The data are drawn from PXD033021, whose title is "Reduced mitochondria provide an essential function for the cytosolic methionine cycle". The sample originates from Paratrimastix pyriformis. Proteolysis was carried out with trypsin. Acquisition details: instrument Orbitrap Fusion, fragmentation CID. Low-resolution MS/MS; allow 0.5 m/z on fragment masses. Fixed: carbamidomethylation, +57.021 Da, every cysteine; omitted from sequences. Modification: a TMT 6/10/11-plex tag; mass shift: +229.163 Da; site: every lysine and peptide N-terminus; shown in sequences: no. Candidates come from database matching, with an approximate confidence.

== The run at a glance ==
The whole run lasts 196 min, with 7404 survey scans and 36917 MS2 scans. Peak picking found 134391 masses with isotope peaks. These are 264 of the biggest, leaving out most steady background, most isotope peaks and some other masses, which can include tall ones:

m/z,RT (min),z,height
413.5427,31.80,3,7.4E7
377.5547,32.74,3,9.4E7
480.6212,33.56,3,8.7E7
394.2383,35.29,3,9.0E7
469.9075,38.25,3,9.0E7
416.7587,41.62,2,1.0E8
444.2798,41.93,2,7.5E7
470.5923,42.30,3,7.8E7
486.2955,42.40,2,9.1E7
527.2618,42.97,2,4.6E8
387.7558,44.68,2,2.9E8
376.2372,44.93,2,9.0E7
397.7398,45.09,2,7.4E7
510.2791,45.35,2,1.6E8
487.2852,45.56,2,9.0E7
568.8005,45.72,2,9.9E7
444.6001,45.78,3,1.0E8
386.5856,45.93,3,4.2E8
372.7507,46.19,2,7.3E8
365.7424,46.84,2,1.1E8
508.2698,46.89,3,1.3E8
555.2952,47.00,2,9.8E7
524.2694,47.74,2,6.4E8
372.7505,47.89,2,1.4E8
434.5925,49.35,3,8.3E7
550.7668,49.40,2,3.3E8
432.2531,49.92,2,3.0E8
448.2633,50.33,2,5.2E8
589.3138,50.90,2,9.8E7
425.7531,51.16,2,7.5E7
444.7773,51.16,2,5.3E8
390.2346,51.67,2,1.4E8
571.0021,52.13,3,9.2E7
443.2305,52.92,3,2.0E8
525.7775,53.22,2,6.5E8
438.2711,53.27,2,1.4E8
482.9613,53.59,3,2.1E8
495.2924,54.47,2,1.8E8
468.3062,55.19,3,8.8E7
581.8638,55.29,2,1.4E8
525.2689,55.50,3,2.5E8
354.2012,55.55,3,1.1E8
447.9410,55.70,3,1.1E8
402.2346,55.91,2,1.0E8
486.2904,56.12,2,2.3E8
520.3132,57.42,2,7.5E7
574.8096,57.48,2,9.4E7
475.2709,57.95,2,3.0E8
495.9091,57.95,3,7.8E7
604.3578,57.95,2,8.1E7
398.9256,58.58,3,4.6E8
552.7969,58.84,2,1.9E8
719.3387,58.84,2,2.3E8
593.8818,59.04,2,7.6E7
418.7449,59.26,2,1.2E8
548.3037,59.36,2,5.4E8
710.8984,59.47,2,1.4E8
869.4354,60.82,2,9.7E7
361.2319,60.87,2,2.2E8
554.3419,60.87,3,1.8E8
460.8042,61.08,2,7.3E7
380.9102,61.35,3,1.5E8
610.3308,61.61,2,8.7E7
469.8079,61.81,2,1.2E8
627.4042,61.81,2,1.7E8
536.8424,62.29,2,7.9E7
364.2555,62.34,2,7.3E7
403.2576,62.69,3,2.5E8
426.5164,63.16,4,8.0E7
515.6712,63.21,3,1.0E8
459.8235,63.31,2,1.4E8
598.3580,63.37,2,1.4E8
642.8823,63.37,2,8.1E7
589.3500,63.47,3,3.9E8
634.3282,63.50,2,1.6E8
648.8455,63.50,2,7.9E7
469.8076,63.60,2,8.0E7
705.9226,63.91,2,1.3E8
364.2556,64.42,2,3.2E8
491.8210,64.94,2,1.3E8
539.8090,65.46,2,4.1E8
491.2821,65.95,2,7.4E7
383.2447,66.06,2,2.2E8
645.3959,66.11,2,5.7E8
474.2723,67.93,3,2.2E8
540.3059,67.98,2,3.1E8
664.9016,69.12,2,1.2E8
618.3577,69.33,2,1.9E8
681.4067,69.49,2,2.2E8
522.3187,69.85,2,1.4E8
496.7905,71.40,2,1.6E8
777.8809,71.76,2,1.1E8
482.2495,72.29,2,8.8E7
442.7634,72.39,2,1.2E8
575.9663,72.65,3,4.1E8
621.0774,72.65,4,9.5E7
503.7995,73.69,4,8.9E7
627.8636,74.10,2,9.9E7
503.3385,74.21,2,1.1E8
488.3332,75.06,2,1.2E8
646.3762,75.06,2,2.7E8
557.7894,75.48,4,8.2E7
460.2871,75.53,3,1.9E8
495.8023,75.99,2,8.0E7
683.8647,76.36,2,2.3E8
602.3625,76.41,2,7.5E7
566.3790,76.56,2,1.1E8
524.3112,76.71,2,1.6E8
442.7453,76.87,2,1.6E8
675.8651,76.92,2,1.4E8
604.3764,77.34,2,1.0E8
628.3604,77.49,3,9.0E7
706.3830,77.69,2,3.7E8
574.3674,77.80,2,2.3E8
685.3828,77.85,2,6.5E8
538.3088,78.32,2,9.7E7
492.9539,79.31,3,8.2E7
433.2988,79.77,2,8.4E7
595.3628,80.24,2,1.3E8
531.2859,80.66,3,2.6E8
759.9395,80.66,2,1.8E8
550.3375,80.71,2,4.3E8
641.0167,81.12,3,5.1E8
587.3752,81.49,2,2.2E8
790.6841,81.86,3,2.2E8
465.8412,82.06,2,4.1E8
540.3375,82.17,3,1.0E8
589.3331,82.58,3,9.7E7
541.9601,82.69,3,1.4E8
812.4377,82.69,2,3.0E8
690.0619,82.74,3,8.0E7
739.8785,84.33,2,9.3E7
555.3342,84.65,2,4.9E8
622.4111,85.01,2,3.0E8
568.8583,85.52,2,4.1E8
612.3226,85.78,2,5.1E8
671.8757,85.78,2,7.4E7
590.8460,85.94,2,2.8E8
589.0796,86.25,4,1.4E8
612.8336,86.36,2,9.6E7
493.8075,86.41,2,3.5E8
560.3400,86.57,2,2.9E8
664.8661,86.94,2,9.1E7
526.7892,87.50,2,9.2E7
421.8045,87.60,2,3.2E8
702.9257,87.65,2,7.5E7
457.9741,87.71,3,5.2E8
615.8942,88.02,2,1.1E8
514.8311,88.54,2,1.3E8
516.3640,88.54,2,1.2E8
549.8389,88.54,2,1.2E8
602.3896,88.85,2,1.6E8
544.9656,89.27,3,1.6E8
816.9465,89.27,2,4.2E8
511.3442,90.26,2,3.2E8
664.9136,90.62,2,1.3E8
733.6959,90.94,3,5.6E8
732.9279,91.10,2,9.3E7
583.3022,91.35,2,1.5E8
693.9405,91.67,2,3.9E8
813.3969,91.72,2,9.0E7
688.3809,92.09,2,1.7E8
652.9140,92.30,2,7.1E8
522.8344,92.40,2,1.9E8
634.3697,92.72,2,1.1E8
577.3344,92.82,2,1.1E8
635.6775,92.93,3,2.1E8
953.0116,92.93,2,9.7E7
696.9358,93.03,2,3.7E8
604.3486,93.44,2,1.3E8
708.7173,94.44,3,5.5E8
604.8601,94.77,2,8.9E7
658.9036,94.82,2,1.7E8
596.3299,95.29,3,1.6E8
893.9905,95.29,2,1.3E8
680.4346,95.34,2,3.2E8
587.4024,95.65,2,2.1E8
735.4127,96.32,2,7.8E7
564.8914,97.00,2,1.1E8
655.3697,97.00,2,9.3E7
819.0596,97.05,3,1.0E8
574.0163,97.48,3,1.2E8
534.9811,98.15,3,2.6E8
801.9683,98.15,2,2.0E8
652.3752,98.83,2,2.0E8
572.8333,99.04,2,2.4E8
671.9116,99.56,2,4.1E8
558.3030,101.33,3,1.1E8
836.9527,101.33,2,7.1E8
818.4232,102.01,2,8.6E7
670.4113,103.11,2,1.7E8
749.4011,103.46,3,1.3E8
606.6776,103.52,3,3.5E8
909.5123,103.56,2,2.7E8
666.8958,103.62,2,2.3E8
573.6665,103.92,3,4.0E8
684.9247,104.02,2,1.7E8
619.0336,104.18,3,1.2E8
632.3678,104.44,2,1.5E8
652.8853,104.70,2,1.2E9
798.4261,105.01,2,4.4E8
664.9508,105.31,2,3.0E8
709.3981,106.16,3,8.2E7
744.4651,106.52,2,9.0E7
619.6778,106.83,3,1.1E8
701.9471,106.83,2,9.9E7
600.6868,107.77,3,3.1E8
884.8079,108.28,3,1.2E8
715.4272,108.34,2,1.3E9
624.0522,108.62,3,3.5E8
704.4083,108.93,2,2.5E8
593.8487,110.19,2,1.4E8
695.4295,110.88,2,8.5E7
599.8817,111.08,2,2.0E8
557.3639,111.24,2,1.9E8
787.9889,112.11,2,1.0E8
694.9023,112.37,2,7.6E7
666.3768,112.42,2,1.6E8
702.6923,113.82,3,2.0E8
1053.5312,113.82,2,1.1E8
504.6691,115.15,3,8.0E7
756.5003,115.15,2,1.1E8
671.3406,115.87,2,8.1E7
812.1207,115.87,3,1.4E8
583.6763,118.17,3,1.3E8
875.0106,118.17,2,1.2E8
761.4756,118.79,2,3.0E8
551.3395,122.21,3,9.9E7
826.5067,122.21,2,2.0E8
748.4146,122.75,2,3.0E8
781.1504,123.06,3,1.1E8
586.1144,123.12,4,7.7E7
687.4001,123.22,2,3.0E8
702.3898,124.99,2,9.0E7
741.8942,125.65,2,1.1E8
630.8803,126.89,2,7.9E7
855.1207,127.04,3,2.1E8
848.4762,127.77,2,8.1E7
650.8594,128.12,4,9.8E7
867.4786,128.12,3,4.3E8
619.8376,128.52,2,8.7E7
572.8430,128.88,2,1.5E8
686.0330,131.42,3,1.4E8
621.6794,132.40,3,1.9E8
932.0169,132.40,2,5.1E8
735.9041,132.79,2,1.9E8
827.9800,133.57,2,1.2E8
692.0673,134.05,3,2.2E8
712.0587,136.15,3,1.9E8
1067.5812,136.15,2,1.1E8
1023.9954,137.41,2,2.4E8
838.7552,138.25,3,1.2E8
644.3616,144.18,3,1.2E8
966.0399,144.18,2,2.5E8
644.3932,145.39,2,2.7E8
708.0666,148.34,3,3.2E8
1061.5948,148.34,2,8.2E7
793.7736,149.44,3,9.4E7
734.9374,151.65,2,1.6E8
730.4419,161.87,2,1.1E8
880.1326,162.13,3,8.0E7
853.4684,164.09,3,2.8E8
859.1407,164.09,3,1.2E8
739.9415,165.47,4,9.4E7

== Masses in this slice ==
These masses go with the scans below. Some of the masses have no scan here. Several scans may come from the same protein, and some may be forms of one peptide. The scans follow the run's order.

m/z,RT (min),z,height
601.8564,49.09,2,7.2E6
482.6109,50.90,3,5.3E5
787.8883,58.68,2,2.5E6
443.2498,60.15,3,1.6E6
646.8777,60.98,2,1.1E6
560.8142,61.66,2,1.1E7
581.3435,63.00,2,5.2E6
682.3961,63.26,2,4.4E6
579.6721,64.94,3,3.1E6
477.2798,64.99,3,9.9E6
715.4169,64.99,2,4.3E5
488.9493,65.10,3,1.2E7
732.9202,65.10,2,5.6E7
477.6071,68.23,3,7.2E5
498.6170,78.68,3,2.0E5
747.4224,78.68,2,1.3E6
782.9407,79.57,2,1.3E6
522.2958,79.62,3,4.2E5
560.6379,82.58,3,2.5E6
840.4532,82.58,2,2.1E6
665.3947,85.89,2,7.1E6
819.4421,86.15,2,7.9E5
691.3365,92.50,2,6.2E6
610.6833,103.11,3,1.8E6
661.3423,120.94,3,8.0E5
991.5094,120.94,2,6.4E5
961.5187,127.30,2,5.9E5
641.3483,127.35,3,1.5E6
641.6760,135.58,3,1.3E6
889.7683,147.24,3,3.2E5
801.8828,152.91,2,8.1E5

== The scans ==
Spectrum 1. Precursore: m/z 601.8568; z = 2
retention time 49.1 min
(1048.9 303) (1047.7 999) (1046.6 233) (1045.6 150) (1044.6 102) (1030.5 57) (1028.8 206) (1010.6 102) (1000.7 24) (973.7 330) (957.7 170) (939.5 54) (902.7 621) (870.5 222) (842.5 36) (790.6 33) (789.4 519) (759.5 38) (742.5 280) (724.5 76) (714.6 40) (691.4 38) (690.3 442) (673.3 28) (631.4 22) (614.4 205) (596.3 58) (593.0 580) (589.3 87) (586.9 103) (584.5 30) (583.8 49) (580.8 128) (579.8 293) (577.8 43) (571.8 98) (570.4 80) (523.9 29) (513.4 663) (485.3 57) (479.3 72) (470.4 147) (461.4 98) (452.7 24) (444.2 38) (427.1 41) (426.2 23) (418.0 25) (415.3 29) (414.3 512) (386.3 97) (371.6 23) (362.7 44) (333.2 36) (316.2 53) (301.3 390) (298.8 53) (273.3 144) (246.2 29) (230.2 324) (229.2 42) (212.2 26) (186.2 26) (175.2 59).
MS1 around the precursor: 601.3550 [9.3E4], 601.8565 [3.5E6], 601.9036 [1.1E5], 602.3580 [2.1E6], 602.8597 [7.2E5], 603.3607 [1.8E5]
Peak identities: 175.2 (y1), 229.2 (y2-NH3), 246.2 (y2), 273.3 (a1), 301.3 (b1), 316.2 (y3-NH3), 333.2 (y3), 386.3 (a2), 414.3 (b2), 415.3 (b2 isotope), 444.2 (y4-NH3), 461.4 (y4), 485.3 (a3), 513.4 (b3), 589.3 (y5), 593.0 (precursor-H2O++), 596.3 (b4-H2O), 614.4 (b4), 673.3 (y6-NH3), 690.3 (y6), 691.4 (y6 isotope), 714.6 (a5), 724.5 (b5-H2O), 742.5 (b5), 789.4 (y7), 870.5 (b6), 902.7 (y8), 939.5 (b7-H2O), 957.7 (b7), 1000.7 (a8), 1010.6 (b8-H2O), 1028.8 (b8)
Peptide: ALVTQQSAR (confident, 99%)

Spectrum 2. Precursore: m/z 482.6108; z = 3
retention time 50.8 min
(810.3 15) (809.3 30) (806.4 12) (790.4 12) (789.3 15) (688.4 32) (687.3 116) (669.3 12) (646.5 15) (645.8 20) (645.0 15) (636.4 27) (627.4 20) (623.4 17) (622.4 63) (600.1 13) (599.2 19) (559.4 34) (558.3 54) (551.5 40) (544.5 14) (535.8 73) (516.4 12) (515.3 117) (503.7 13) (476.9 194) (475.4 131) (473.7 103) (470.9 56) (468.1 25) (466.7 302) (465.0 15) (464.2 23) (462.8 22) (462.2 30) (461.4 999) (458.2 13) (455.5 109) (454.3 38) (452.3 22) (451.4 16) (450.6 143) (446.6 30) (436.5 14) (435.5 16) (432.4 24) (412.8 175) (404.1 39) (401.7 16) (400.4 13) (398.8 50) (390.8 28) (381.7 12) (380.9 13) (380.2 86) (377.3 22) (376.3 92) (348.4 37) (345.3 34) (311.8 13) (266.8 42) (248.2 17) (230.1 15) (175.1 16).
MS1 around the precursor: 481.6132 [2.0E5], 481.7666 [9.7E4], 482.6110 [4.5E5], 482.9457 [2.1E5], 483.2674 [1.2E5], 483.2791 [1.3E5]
Peak identities: 345.3 (b1), 376.3 (y1), 377.3 (y1 isotope), 380.2 (y4++), 412.8 (b5++), 475.4 (y2), 476.9 (precursor-H2O+++), 535.8 (b7++), 551.5 (y7++), 622.4 (y3), 623.4 (y3 isotope), 687.3 (b4), 688.4 (b4 isotope)
Peptide: DLTQHM[+15.9949]VK (confident, 99%)

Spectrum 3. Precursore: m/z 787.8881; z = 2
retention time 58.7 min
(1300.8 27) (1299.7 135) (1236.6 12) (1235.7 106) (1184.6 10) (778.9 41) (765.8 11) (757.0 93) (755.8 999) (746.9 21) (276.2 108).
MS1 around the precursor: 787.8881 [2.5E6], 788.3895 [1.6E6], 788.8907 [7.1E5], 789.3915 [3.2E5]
Peak identities: 276.2 (y2), 778.9 (precursor-H2O++), 1299.7 (b11), 1300.8 (b11 isotope)
Peptide: SGGTTM[+15.9949]YAGIDTR (tentative, 60%)

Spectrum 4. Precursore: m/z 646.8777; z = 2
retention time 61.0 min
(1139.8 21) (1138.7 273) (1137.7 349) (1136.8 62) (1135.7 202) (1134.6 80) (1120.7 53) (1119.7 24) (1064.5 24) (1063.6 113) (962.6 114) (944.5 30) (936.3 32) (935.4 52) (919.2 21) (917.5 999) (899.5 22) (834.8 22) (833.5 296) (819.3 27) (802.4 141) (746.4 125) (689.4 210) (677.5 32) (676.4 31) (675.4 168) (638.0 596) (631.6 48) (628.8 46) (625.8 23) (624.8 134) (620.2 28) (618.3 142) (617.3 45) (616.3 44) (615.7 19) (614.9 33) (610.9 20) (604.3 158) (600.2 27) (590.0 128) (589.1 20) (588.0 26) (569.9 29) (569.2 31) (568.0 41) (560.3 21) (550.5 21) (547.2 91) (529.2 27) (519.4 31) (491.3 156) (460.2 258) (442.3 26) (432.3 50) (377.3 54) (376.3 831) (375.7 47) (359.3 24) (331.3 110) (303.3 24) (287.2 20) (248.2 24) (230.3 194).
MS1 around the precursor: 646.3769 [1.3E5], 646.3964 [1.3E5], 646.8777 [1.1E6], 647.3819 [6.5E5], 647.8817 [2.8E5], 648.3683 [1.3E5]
Peak identities: 303.3 (a1), 331.3 (b1), 359.3 (y1-NH3), 376.3 (y1), 377.3 (y1 isotope), 432.3 (a2), 442.3 (b2-H2O), 460.2 (b2), 491.3 (y2), 519.4 (a3), 529.2 (b3-H2O), 547.2 (b3), 600.2 (b4-H2O), 604.3 (y3), 618.3 (b4), 638.0 (precursor-H2O++), 675.4 (y4), 676.4 (y4 isotope), 689.4 (b5), 746.4 (y5), 802.4 (b6), 833.5 (y6), 899.5 (b7-H2O), 917.5 (b7), 944.5 (y7-H2O), 962.6 (y7)
Peptide: TESAALDK (confident, 99%)

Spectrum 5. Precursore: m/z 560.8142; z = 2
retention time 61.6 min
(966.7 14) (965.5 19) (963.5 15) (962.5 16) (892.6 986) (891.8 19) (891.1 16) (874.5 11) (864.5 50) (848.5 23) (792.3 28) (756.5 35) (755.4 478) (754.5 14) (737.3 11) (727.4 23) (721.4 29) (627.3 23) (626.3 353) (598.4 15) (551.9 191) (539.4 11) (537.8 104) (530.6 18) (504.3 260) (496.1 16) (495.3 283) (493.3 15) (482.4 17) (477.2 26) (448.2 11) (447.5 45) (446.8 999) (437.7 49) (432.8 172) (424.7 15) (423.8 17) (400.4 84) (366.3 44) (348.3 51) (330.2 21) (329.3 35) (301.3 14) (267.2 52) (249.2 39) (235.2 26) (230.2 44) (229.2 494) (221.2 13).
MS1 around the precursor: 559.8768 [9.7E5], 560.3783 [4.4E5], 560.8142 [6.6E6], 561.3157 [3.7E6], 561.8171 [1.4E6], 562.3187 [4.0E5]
Peak identities: 229.2 (y2), 329.3 (b1), 348.3 (y3-H2O), 366.3 (y3), 400.4 (b2), 446.8 (b6++), 477.2 (y4-H2O), 495.3 (y4), 496.1 (y4 isotope), 551.9 (precursor-H2O++), 626.3 (b4), 627.3 (b4 isotope), 721.4 (y6), 727.4 (a5), 755.4 (b5), 756.5 (b5 isotope), 864.5 (a6), 892.6 (b6)
Peptide: VAPEEHPI (confident, 99%)

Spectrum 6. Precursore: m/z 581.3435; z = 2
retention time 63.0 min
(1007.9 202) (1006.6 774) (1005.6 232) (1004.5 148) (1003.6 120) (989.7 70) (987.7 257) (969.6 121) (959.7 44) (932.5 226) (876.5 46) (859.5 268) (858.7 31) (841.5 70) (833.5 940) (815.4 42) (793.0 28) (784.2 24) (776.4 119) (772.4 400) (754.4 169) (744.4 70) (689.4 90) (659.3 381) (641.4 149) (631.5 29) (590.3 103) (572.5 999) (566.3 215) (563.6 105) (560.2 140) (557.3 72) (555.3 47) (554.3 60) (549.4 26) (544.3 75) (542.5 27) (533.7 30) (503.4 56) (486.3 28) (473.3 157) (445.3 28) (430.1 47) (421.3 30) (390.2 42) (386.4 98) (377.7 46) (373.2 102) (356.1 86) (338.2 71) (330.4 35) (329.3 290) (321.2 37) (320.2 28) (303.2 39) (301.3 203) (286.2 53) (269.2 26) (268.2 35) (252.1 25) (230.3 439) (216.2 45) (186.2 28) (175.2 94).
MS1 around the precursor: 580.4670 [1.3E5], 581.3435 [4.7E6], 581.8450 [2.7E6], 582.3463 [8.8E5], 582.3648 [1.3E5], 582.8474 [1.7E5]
Peak identities: 175.2 (y1), 252.1 (y4++), 286.2 (y2-NH3), 301.3 (a1), 303.2 (y2), 329.3 (b1), 373.2 (y3-NH3), 386.4 (b2), 390.2 (y3), 445.3 (a3), 473.3 (b3), 486.3 (y4-NH3), 503.4 (y4), 554.3 (b4-H2O), 590.3 (y5), 631.5 (a5), 641.4 (b5-H2O), 659.3 (b5), 689.4 (y6), 754.4 (b6-H2O), 772.4 (b6), 776.4 (y7), 815.4 (y8-H2O), 833.5 (y8), 841.5 (b7-H2O), 859.5 (b7), 969.6 (b8-H2O), 987.7 (b8)
Peptide: VGSVSLSQR (confident, 99%)

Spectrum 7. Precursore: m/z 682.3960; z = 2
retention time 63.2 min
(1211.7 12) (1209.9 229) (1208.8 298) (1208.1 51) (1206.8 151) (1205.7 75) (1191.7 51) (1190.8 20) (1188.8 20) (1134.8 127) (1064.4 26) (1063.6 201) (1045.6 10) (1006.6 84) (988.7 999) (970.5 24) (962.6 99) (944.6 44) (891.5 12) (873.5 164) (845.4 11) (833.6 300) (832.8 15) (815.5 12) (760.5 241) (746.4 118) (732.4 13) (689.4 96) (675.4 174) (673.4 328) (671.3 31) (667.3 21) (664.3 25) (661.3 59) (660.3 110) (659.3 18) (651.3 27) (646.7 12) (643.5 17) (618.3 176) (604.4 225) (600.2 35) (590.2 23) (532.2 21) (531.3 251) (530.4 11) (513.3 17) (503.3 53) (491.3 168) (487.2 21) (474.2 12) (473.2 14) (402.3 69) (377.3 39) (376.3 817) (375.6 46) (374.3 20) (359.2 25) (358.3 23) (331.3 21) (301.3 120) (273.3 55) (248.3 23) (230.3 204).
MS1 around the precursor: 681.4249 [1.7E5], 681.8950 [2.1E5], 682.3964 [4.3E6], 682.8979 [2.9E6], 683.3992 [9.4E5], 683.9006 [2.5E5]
Against scan 4, the neutral mass is about 71.04 Da heavier. The peaks in common include that scan's y1, y2, y3, y4, y5, y6 and y7. Moved by the same mass: that scan's b1 to 402.3 (b2 here), b2 to 531.3 (b3 here), b3 to 618.3 (b4 here), b4 to 689.4 (b5 here), b5 to 760.5 (b6 here).
Peak identities: 273.3 (a1), 301.3 (b1), 358.3 (y1-H2O), 359.2 (y1-NH3), 376.3 (y1), 377.3 (y1 isotope), 402.3 (b2), 491.3 (y2), 503.3 (a3), 531.3 (b3), 532.2 (b3 isotope), 600.2 (b4-H2O), 604.4 (y3), 618.3 (b4), 671.3 (b5-H2O), 673.4 (precursor-H2O++), 675.4 (y4), 689.4 (b5), 746.4 (y5), 760.5 (b6), 833.6 (y6), 873.5 (b7), 944.6 (y7-H2O), 962.6 (y7), 970.5 (b8-H2O), 988.7 (b8), 1063.6 (y8), 1064.4 (y8 isotope)
Peptide: ATESAALDK (confident, 99%)

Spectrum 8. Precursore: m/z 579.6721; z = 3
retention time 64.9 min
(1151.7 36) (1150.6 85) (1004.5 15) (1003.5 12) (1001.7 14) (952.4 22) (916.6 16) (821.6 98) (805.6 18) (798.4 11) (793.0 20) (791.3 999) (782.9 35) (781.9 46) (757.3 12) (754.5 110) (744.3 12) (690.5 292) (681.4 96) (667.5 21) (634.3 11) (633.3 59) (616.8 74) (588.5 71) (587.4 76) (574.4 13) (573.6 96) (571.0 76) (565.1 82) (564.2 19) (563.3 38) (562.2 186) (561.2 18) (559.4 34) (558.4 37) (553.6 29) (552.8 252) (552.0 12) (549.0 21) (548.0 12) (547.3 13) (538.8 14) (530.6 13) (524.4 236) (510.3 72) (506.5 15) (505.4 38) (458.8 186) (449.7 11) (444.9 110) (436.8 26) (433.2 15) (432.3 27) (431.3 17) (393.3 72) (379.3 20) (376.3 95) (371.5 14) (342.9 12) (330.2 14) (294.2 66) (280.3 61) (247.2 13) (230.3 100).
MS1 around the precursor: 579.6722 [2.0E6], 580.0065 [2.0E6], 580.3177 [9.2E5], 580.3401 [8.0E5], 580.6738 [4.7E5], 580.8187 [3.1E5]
Peak identities: 294.2 (b1++), 376.3 (y1), 393.3 (b3++), 458.8 (b4++), 505.4 (y2), 506.5 (y2 isotope), 524.4 (b5++), 552.8 (b6++), 562.2 (y3), 563.3 (y3 isotope), 573.6 (precursor-H2O+++), 587.4 (b1), 616.8 (b8++), 633.3 (y4), 634.3 (y4 isotope), 667.5 (b2-NH3), 681.4 (b9++), 690.5 (y5), 821.6 (y6), 952.4 (y7), 1150.6 (y9), 1151.7 (y9 isotope)
Peptide: KPTMMGAGEK (confident, 99%)

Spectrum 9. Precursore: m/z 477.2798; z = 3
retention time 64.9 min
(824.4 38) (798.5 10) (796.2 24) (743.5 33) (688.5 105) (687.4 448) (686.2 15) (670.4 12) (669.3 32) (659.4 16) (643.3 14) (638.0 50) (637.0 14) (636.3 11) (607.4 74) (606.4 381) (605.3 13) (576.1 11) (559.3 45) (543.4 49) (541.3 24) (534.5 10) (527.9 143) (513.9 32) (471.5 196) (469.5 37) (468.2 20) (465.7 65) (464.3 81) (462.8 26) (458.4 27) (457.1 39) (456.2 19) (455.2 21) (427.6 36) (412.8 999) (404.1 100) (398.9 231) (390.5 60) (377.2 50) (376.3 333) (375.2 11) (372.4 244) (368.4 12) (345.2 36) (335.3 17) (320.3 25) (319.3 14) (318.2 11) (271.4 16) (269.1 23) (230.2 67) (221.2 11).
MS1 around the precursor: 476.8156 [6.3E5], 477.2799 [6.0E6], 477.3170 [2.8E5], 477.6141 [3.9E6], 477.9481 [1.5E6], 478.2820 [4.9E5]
Against scan 2, the neutral mass is about 15.99 Da lighter. The peaks in common include that scan's b1, b4, b5++ and y1. Shifted by that mass, divided by the ion's charge: scan 2's b7++ to 527.9, y3 to 606.4, y4++ to 372.4, y7++ to 543.4.
Peak identities: 345.2 (b1), 372.4 (y4++), 376.3 (y1), 377.2 (y1 isotope), 404.1 (b5-H2O++ or b5-NH3++), 412.8 (b5++), 471.5 (precursor-H2O+++), 527.9 (b7++), 541.3 (b3-H2O), 543.4 (y7++), 559.3 (b3), 606.4 (y3), 607.4 (y3 isotope), 687.4 (b4), 688.5 (b4 isotope), 743.5 (y4), 824.4 (b5)
Peptide: DLTQHMVK (confident, 99%)

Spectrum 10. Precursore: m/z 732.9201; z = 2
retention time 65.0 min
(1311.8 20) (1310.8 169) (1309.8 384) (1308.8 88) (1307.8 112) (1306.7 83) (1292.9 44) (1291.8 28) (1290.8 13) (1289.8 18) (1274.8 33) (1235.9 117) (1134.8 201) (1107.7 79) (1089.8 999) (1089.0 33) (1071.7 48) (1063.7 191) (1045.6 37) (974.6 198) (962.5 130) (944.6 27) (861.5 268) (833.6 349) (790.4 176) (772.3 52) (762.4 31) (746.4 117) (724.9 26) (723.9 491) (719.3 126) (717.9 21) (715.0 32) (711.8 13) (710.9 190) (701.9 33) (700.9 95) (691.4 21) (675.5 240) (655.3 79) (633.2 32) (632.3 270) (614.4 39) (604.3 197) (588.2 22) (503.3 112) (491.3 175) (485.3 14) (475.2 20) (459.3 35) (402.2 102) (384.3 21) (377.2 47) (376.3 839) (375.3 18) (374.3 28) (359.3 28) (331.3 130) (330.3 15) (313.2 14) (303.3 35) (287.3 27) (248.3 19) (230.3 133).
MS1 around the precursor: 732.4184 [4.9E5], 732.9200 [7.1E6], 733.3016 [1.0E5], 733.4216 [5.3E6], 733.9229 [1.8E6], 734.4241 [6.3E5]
Compared with scan 7, this peptide measures about 101.05 Da heavier. Shared peaks include that scan's y1, y2, y4, y5, y6, y7 and y8. Moved by the same mass: that scan's b1 to 402.2 (b2 here), b2 to 503.3 (b3 here), b3 to 632.3 (b4 here), b4 to 719.3 (b5 here), b5 to 790.4 (b6 here).
Peak identities: 303.3 (a1), 331.3 (b1), 359.3 (y1-NH3), 374.3 (a2), 376.3 (y1), 377.2 (y1 isotope), 384.3 (b2-H2O), 402.2 (b2), 475.2 (a3), 485.3 (b3-H2O), 491.3 (y2), 503.3 (b3), 604.3 (y3 or a4), 614.4 (b4-H2O), 632.3 (b4), 633.2 (b4 isotope), 675.5 (y4), 691.4 (a5), 719.3 (b5), 723.9 (precursor-H2O++), 746.4 (y5), 762.4 (a6), 772.3 (b6-H2O), 790.4 (b6), 833.6 (y6), 861.5 (b7), 944.6 (y7-H2O), 962.5 (y7), 974.6 (b8), 1045.6 (y8-H2O), 1063.7 (y8), 1071.7 (b9-H2O)
Peptide: TATESAALDK (confident, 99%)

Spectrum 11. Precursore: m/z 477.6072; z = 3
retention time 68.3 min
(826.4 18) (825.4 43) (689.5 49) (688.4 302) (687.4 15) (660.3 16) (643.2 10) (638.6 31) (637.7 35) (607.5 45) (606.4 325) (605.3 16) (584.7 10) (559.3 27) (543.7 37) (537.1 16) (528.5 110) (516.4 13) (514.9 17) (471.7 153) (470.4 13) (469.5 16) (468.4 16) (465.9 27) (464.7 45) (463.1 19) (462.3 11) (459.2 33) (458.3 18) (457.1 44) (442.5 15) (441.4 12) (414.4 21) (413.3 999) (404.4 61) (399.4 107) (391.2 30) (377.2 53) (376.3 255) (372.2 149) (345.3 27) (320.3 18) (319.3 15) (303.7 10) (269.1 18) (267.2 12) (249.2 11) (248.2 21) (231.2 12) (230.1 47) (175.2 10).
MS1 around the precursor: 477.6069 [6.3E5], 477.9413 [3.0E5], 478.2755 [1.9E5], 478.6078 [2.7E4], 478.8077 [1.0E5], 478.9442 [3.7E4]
Against scan 9, the neutral mass is about 0.98 Da heavier. Shared peaks include that scan's b3, b5++, y1, y3, y4++ and y7++.
Peak identities: 372.2 (y4++), 376.3 (y1), 377.2 (y1 isotope), 404.4 (b5-H2O++), 413.3 (b5++), 471.7 (precursor-H2O+++), 528.5 (b7++), 543.7 (y7++), 559.3 (b3), 606.4 (y3), 607.5 (y3 isotope), 688.4 (b4), 689.5 (b4 isotope), 825.4 (b5), 826.4 (b5 isotope)
Peptide: DLTQ[+0.9840]HMVK (confident, 98%)

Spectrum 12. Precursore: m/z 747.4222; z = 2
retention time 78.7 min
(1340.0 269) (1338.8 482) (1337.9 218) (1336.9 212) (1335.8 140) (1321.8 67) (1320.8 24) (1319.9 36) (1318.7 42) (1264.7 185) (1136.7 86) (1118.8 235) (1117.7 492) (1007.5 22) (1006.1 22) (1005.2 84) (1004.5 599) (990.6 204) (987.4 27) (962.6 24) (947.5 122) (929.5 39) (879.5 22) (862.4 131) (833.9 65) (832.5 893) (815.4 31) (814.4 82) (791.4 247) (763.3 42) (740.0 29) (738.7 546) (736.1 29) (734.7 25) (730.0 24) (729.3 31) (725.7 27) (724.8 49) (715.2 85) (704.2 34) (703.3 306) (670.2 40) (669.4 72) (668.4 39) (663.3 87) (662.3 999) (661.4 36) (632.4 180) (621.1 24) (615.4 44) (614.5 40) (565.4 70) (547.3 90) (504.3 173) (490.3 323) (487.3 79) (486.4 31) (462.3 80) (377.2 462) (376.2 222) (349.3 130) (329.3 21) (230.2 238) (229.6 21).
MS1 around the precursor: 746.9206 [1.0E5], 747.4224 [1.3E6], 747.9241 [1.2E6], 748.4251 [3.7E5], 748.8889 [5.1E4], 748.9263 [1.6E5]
Peak identities: 349.3 (a1), 376.2 (y1), 377.2 (b1), 462.3 (a2), 486.4 (y2-H2O), 487.3 (y2-NH3), 490.3 (b2), 504.3 (y2), 547.3 (b3), 614.5 (y3-H2O), 615.4 (y3-NH3), 632.4 (y3), 662.3 (b4), 663.3 (b4 isotope), 703.3 (y4), 704.2 (y4 isotope), 738.7 (precursor-H2O++), 763.3 (a5), 791.4 (b5), 814.4 (y5-H2O), 832.5 (y5), 862.4 (b6), 929.5 (y6-H2O), 947.5 (y6), 962.6 (a7), 987.4 (y7-NH3), 990.6 (b7), 1004.5 (y7), 1117.7 (y8), 1118.8 (y8 isotope)
Peptide: FIGDEAQQK (confident, 99%)

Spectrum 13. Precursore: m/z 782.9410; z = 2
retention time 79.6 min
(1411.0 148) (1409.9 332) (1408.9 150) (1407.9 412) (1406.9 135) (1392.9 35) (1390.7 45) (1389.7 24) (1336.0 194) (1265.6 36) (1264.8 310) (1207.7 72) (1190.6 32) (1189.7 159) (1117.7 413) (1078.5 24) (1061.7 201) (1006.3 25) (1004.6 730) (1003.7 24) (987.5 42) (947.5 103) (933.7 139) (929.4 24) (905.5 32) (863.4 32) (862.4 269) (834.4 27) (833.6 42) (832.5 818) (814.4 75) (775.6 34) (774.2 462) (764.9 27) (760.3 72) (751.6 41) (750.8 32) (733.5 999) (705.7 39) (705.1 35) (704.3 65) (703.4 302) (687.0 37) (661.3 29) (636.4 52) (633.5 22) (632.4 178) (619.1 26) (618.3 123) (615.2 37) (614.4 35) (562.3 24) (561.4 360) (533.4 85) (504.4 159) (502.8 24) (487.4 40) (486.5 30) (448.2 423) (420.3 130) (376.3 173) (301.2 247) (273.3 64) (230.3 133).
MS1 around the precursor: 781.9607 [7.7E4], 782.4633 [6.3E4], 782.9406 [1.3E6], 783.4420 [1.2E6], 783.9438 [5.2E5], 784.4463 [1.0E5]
Compared with scan 12, this peptide measures about 71.04 Da heavier. Recurring here: scan 12's y1, y2, y3, y4, y5, y6, y7 and y8. Shifted by that mass: scan 12's b1 to 448.2 (b2 here), b2 to 561.4 (b3 here), b3 to 618.3 (b4 here), b4 to 733.5 (b5 here), b5 to 862.4 (b6 here).
Peak identities: 273.3 (a1), 301.2 (b1), 376.3 (y1), 420.3 (a2), 448.2 (b2), 487.4 (y2-NH3), 502.8 (y7++), 504.4 (y2), 533.4 (a3), 561.4 (b3), 562.3 (b3 isotope), 614.4 (y3-H2O), 618.3 (b4), 619.1 (b4 isotope), 632.4 (y3), 633.5 (y3 isotope), 703.4 (y4), 704.3 (y4 isotope), 733.5 (b5), 774.2 (precursor-H2O++), 814.4 (y5-H2O), 832.5 (y5), 833.6 (y5 isotope), 862.4 (b6), 863.4 (b6 isotope), 905.5 (a7), 933.7 (b7), 947.5 (y6), 987.5 (y7-NH3), 1004.6 (y7), 1061.7 (b8), 1117.7 (y8), 1189.7 (b9), 1190.6 (b9 isotope), 1264.8 (y9), 1265.6 (y9 isotope)
Peptide: AFIGDEAQQK (confident, 99%)

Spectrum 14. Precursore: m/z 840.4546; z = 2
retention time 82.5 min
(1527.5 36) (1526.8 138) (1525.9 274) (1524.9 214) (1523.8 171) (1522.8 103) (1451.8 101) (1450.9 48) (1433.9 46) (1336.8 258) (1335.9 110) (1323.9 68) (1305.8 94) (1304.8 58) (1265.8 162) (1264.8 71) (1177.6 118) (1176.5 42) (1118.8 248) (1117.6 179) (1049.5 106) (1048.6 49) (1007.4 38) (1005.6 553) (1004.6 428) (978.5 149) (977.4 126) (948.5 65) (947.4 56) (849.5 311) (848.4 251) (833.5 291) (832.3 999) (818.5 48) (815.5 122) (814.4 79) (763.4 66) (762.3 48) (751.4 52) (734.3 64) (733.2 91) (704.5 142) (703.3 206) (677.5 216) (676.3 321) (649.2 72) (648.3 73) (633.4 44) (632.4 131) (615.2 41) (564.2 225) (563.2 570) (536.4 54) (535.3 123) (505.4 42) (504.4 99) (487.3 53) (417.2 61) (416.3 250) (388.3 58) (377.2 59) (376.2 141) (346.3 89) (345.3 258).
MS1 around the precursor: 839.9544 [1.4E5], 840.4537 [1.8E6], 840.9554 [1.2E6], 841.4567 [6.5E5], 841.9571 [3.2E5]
Relative to scan 13, the neutral mass is about 115.03 Da heavier. The peaks in common include that scan's y2, y3, y4, y5, y6, y7, y8 and y9. Moved by the same mass: that scan's b1 to 416.3 (b2 here), b2 to 563.2 (b3 here), b3 to 676.3 (b4 here), b4 to 733.2 (b5 here), b5 to 848.4 (b6 here).
Peak identities: 345.3 (b1), 376.2 (y1), 388.3 (a2), 416.3 (b2), 417.2 (b2 isotope), 487.3 (y2-NH3), 504.4 (y2), 505.4 (y2 isotope), 535.3 (a3), 563.2 (b3), 564.2 (b3 isotope), 615.2 (y3-NH3), 632.4 (y3), 633.4 (y3 isotope), 648.3 (a4), 676.3 (b4), 703.3 (y4), 733.2 (b5), 814.4 (y5-H2O), 832.3 (y5), 848.4 (b6), 947.4 (y6), 977.4 (b7), 1004.6 (y7), 1048.6 (b8), 1117.6 (y8), 1176.5 (b9), 1264.8 (y9), 1304.8 (b10), 1335.9 (y10)
Peptide: DAFIGDEAQQK (confident, 99%)

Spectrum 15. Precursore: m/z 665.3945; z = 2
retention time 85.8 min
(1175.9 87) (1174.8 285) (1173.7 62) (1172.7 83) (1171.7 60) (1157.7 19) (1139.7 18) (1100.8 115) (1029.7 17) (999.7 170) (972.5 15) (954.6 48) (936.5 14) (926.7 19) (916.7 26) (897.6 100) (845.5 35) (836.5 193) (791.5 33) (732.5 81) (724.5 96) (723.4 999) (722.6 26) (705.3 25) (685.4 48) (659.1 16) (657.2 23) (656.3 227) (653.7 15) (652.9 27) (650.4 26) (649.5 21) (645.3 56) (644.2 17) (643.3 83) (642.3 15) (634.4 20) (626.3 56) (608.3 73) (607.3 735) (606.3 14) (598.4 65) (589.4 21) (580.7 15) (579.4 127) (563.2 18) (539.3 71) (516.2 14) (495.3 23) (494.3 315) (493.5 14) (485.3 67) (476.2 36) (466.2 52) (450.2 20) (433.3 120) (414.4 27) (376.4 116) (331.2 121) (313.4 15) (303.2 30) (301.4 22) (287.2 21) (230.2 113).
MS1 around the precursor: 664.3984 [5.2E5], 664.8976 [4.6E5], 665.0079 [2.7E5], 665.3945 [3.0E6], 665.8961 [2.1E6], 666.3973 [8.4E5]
Peak identities: 303.2 (a1), 331.2 (b1), 376.4 (y1), 466.2 (a2), 476.2 (b2-H2O), 494.3 (b2), 495.3 (b2 isotope), 539.3 (y2), 579.4 (a3), 589.4 (b3-H2O), 607.3 (b3), 626.3 (y3), 656.3 (precursor-H2O++), 723.4 (y4), 724.5 (y4 isotope), 791.5 (b5), 836.5 (y5), 936.5 (b6-H2O), 954.6 (b6), 999.7 (y6)
Peptide: TYLPSYK (confident, 99%)

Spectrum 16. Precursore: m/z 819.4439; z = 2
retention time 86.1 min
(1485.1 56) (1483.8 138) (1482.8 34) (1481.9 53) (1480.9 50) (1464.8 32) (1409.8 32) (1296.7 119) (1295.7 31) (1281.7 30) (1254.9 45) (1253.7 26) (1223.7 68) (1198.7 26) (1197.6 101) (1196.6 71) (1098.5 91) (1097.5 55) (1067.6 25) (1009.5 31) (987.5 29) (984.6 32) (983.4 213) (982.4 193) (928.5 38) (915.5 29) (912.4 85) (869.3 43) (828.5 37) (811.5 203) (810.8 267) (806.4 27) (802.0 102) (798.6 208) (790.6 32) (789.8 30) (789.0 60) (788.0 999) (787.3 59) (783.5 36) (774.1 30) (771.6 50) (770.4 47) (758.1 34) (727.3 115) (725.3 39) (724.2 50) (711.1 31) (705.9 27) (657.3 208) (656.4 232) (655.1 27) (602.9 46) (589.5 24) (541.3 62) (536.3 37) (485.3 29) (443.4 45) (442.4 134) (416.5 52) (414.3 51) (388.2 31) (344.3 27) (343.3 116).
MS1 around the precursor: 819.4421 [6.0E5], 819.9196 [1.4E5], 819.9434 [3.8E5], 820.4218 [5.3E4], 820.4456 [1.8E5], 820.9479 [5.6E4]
Peak identities: 343.3 (b1), 414.3 (a2), 442.4 (b2), 443.4 (b2 isotope), 536.3 (y2), 656.4 (b4), 770.4 (b5), 811.5 (y5), 982.4 (y7), 1097.5 (y8), 1196.6 (y9), 1295.7 (y10)
Peptide: LVVDNGSGMCK (confident, 99%)

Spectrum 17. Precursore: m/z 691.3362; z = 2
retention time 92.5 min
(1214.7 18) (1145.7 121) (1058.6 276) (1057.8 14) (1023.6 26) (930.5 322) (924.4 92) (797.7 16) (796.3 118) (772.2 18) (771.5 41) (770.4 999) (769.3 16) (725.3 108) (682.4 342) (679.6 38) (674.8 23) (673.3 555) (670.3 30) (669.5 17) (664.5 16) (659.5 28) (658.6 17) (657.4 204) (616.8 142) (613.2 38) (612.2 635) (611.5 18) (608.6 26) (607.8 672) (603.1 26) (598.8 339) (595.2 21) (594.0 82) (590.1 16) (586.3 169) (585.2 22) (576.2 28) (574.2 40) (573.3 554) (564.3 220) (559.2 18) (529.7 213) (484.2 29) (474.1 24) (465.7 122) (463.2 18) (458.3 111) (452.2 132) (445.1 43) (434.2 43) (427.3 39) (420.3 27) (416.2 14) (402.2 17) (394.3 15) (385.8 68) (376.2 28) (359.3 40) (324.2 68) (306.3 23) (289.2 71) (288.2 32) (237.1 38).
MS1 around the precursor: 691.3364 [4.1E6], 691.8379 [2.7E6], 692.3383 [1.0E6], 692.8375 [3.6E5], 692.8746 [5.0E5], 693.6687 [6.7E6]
Peak identities: 237.1 (y2), 324.2 (y3), 359.3 (b1), 434.2 (y4-H2O), 452.2 (y4), 458.3 (b2), 586.3 (b3), 612.2 (y5), 613.2 (y5 isotope), 657.4 (b4), 682.4 (precursor-H2O++), 725.3 (y6), 770.4 (b5), 771.5 (b5 isotope), 796.3 (y7), 924.4 (y8), 930.5 (b6), 1058.6 (b7), 1145.7 (b8)
Peptide: EVQALCQSSM (confident, 99%)

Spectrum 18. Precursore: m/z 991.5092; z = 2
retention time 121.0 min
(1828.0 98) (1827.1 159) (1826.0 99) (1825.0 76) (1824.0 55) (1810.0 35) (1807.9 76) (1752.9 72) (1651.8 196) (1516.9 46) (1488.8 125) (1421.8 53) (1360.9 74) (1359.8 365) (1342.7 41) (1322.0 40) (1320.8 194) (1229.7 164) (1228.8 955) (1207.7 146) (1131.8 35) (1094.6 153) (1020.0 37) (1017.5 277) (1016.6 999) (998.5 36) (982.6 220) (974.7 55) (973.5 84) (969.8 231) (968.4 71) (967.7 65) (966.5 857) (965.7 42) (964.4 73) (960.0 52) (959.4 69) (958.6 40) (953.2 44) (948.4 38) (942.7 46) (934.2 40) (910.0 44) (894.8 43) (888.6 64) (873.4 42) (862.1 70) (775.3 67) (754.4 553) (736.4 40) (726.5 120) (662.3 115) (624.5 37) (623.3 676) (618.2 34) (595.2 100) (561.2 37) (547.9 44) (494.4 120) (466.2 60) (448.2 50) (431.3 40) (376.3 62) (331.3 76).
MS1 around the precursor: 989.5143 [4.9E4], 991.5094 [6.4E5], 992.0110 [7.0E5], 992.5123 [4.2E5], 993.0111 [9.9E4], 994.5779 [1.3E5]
Peak identities: 331.3 (b1), 431.3 (y4-NH3), 448.2 (y4), 466.2 (a2), 494.4 (b2), 623.3 (b3), 662.3 (y6), 726.5 (a4), 736.4 (b4-H2O), 754.4 (b4), 888.6 (y8), 942.7 (y9-NH3), 948.4 (b6-H2O), 966.5 (b6), 967.7 (b6 isotope), 982.6 (precursor-H2O++), 1016.6 (y10), 1017.5 (y10 isotope), 1094.6 (b8), 1131.8 (y11), 1207.7 (b9), 1228.8 (y12), 1229.7 (y12 isotope), 1320.8 (b10), 1322.0 (b10 isotope), 1359.8 (y13), 1360.9 (y13 isotope), 1421.8 (b11), 1488.8 (y14), 1516.9 (b12-H2O), 1651.8 (y15), 1807.9 (b15)
Peptide: TYEMPDGAIITLGSER (confident, 99%)

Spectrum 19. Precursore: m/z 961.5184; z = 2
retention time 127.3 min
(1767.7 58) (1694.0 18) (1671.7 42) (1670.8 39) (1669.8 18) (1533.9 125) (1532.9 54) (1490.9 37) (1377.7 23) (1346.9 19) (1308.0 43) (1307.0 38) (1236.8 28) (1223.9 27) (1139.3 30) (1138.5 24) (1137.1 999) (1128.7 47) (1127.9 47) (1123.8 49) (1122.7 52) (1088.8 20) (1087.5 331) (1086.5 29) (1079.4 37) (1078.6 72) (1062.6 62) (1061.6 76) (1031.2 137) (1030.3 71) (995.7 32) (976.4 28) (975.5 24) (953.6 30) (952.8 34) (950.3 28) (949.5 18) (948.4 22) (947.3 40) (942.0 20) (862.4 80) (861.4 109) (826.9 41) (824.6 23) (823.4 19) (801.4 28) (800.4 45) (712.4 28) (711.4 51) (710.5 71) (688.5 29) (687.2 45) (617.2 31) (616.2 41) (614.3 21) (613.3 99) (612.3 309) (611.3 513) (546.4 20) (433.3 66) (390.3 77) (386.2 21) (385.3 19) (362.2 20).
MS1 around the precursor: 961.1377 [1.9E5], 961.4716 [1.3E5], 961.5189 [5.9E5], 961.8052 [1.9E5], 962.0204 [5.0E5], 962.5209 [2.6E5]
Peak identities: 362.2 (a1), 390.3 (b1), 433.3 (y2), 546.4 (y3), 616.2 (b3), 687.2 (b4), 800.4 (b5), 801.4 (b5 isotope), 861.4 (y6), 947.3 (b6), 948.4 (b6 isotope), 975.5 (y7), 1061.6 (b7), 1062.6 (b7 isotope), 1122.7 (y8), 1532.9 (y12)
Peptide: CPEALFNPSMIGK (fairly confident, 90%)

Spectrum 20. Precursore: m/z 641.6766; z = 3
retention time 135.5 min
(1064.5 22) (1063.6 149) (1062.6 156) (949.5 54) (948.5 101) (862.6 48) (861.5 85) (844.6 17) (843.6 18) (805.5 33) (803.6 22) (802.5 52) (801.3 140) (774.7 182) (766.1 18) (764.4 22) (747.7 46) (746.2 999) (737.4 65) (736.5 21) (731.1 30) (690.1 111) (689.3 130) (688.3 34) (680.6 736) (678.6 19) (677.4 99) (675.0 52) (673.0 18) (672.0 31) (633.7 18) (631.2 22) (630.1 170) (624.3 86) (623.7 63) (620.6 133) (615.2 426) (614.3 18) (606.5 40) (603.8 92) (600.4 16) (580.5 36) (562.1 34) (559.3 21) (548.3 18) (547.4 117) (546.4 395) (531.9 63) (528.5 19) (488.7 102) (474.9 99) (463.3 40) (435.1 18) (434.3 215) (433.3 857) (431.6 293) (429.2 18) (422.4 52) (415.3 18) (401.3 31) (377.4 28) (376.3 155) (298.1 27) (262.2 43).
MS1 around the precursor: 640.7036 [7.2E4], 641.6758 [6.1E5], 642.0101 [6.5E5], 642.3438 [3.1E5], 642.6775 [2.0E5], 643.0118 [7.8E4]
Peak identities: no ion series assigned
Peptide: not identified

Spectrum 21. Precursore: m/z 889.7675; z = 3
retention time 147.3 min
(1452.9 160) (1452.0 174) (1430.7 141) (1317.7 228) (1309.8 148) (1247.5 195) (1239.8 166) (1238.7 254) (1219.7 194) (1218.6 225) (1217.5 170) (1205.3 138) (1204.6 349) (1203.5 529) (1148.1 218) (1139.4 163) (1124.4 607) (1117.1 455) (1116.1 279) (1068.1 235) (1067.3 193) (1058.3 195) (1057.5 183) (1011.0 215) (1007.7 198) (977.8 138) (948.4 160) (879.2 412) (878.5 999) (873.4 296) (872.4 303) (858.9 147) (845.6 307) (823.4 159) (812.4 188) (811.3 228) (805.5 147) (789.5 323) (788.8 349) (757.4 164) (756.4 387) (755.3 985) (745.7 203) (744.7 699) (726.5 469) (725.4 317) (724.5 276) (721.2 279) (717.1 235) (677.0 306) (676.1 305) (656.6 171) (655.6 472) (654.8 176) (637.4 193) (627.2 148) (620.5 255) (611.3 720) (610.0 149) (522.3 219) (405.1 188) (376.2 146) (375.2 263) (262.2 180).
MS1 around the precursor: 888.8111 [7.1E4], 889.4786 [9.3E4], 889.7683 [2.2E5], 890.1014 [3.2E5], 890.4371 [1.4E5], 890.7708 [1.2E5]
Peak identities: no ion series assigned
Peptide: unidentified

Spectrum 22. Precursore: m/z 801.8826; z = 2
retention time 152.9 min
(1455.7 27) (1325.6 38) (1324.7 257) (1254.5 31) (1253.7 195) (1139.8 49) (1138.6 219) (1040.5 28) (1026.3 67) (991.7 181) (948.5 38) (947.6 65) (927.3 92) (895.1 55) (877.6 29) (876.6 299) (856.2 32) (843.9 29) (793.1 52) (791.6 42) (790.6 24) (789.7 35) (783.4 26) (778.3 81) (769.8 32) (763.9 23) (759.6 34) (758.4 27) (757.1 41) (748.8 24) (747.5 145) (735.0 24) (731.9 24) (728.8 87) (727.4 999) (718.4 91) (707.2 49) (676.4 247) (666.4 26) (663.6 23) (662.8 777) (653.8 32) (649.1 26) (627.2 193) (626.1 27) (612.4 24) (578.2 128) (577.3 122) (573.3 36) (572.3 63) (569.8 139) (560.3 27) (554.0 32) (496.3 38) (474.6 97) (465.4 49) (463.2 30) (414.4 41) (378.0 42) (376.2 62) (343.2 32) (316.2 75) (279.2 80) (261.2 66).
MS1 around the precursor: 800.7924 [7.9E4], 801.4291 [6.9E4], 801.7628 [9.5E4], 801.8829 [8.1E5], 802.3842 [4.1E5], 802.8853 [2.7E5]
Peak identities: 261.2 (y2-H2O), 279.2 (y2), 343.2 (b1), 414.4 (b2), 577.3 (b3), 612.4 (y5), 676.4 (b4), 727.4 (y6), 747.5 (b5), 793.1 (precursor-H2O++), 876.6 (b6), 877.6 (b6 isotope), 927.3 (y8), 991.7 (b7), 1138.6 (b8), 1139.8 (b8 isotope), 1253.7 (b9), 1324.7 (b10), 1325.6 (b10 isotope)
Peptide: LAYVAEDFDAEM (confident, 99%)

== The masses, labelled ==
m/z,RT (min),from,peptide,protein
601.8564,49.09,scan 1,ALVTQQSAR,NAD(+) synthase (glutamine-hydrolyzing) (A0ABQ8UGK2)
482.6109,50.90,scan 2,DLTQHM[+15.9949]VK,Actin 2 (A0ABQ8UGT6)
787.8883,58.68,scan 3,SGGTTM[+15.9949]YAGIDTR (uncertain),"Actin 2 (A0ABQ8UGT6), if the peptide is right"
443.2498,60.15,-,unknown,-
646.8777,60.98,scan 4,TESAALDK,Actin 2 (A0ABQ8UGT6)
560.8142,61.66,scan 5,VAPEEHPI,Actin 2 (A0ABQ8UGT6)
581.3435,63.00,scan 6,VGSVSLSQR,NAD(+) synthase (glutamine-hydrolyzing) (A0ABQ8UGK2)
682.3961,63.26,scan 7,ATESAALDK,Actin 2 (A0ABQ8UGT6)
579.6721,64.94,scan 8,KPTMMGAGEK,Actin 2 (A0ABQ8UGT6)
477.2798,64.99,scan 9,DLTQHMVK,Actin 2 (A0ABQ8UGT6)
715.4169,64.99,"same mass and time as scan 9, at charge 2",DLTQHMVK,Actin 2 (A0ABQ8UGT6)
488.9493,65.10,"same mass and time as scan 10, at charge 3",TATESAALDK,Actin 2 (A0ABQ8UGT6)
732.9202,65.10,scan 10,TATESAALDK,Actin 2 (A0ABQ8UGT6)
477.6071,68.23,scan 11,DLTQ[+0.9840]HMVK,Actin 2 (A0ABQ8UGT6)
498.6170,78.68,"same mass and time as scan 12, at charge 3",FIGDEAQQK,Actin 2 (A0ABQ8UGT6)
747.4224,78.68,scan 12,FIGDEAQQK,Actin 2 (A0ABQ8UGT6)
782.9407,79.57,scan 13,AFIGDEAQQK,Actin 2 (A0ABQ8UGT6)
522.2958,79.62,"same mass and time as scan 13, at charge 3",AFIGDEAQQK,Actin 2 (A0ABQ8UGT6)
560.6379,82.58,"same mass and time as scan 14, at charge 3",DAFIGDEAQQK,Actin 2 (A0ABQ8UGT6)
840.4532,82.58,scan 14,DAFIGDEAQQK,Actin 2 (A0ABQ8UGT6)
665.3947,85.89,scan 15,TYLPSYK,NAD(+) synthase (glutamine-hydrolyzing) (A0ABQ8UGK2)
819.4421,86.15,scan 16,LVVDNGSGMCK,Actin 2 (A0ABQ8UGT6)
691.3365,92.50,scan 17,EVQALCQSSM,Actin 2 (A0ABQ8UGT6)
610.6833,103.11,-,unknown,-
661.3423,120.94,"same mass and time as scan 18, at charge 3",TYEMPDGAIITLGSER,Actin 2 (A0ABQ8UGT6)
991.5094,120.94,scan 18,TYEMPDGAIITLGSER,Actin 2 (A0ABQ8UGT6)
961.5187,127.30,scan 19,CPEALFNPSMIGK,Actin 2 (A0ABQ8UGT6)
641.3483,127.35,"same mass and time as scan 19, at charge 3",CPEALFNPSMIGK,Actin 2 (A0ABQ8UGT6)
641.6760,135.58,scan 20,unknown,-
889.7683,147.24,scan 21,unknown,-
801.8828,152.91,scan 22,LAYVAEDFDAEM,Actin 2 (A0ABQ8UGT6)

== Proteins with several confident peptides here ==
- Scans 1, 6 and 15: 3 peptides of NAD(+) synthase (glutamine-hydrolyzing) (PAPYR_5940, A0ABQ8UGK2). These scans cover residues 151-157, 248-256 and 734-742 of its 805 residues.
- Scans 2, 4, 5, 7, 8, 9, 10, 11, 12, 13, 14, 16, 17, 18, 19 and 22: 14 peptides of Actin 2 (PAPYR_5869, A0ABQ8UGT6). These scans cover residues 95-105, 128-148, 183-190, 271-278, 303-314, 316-341, 344-356 and 403-412 of its 462 residues. Scan 3 may belong here too.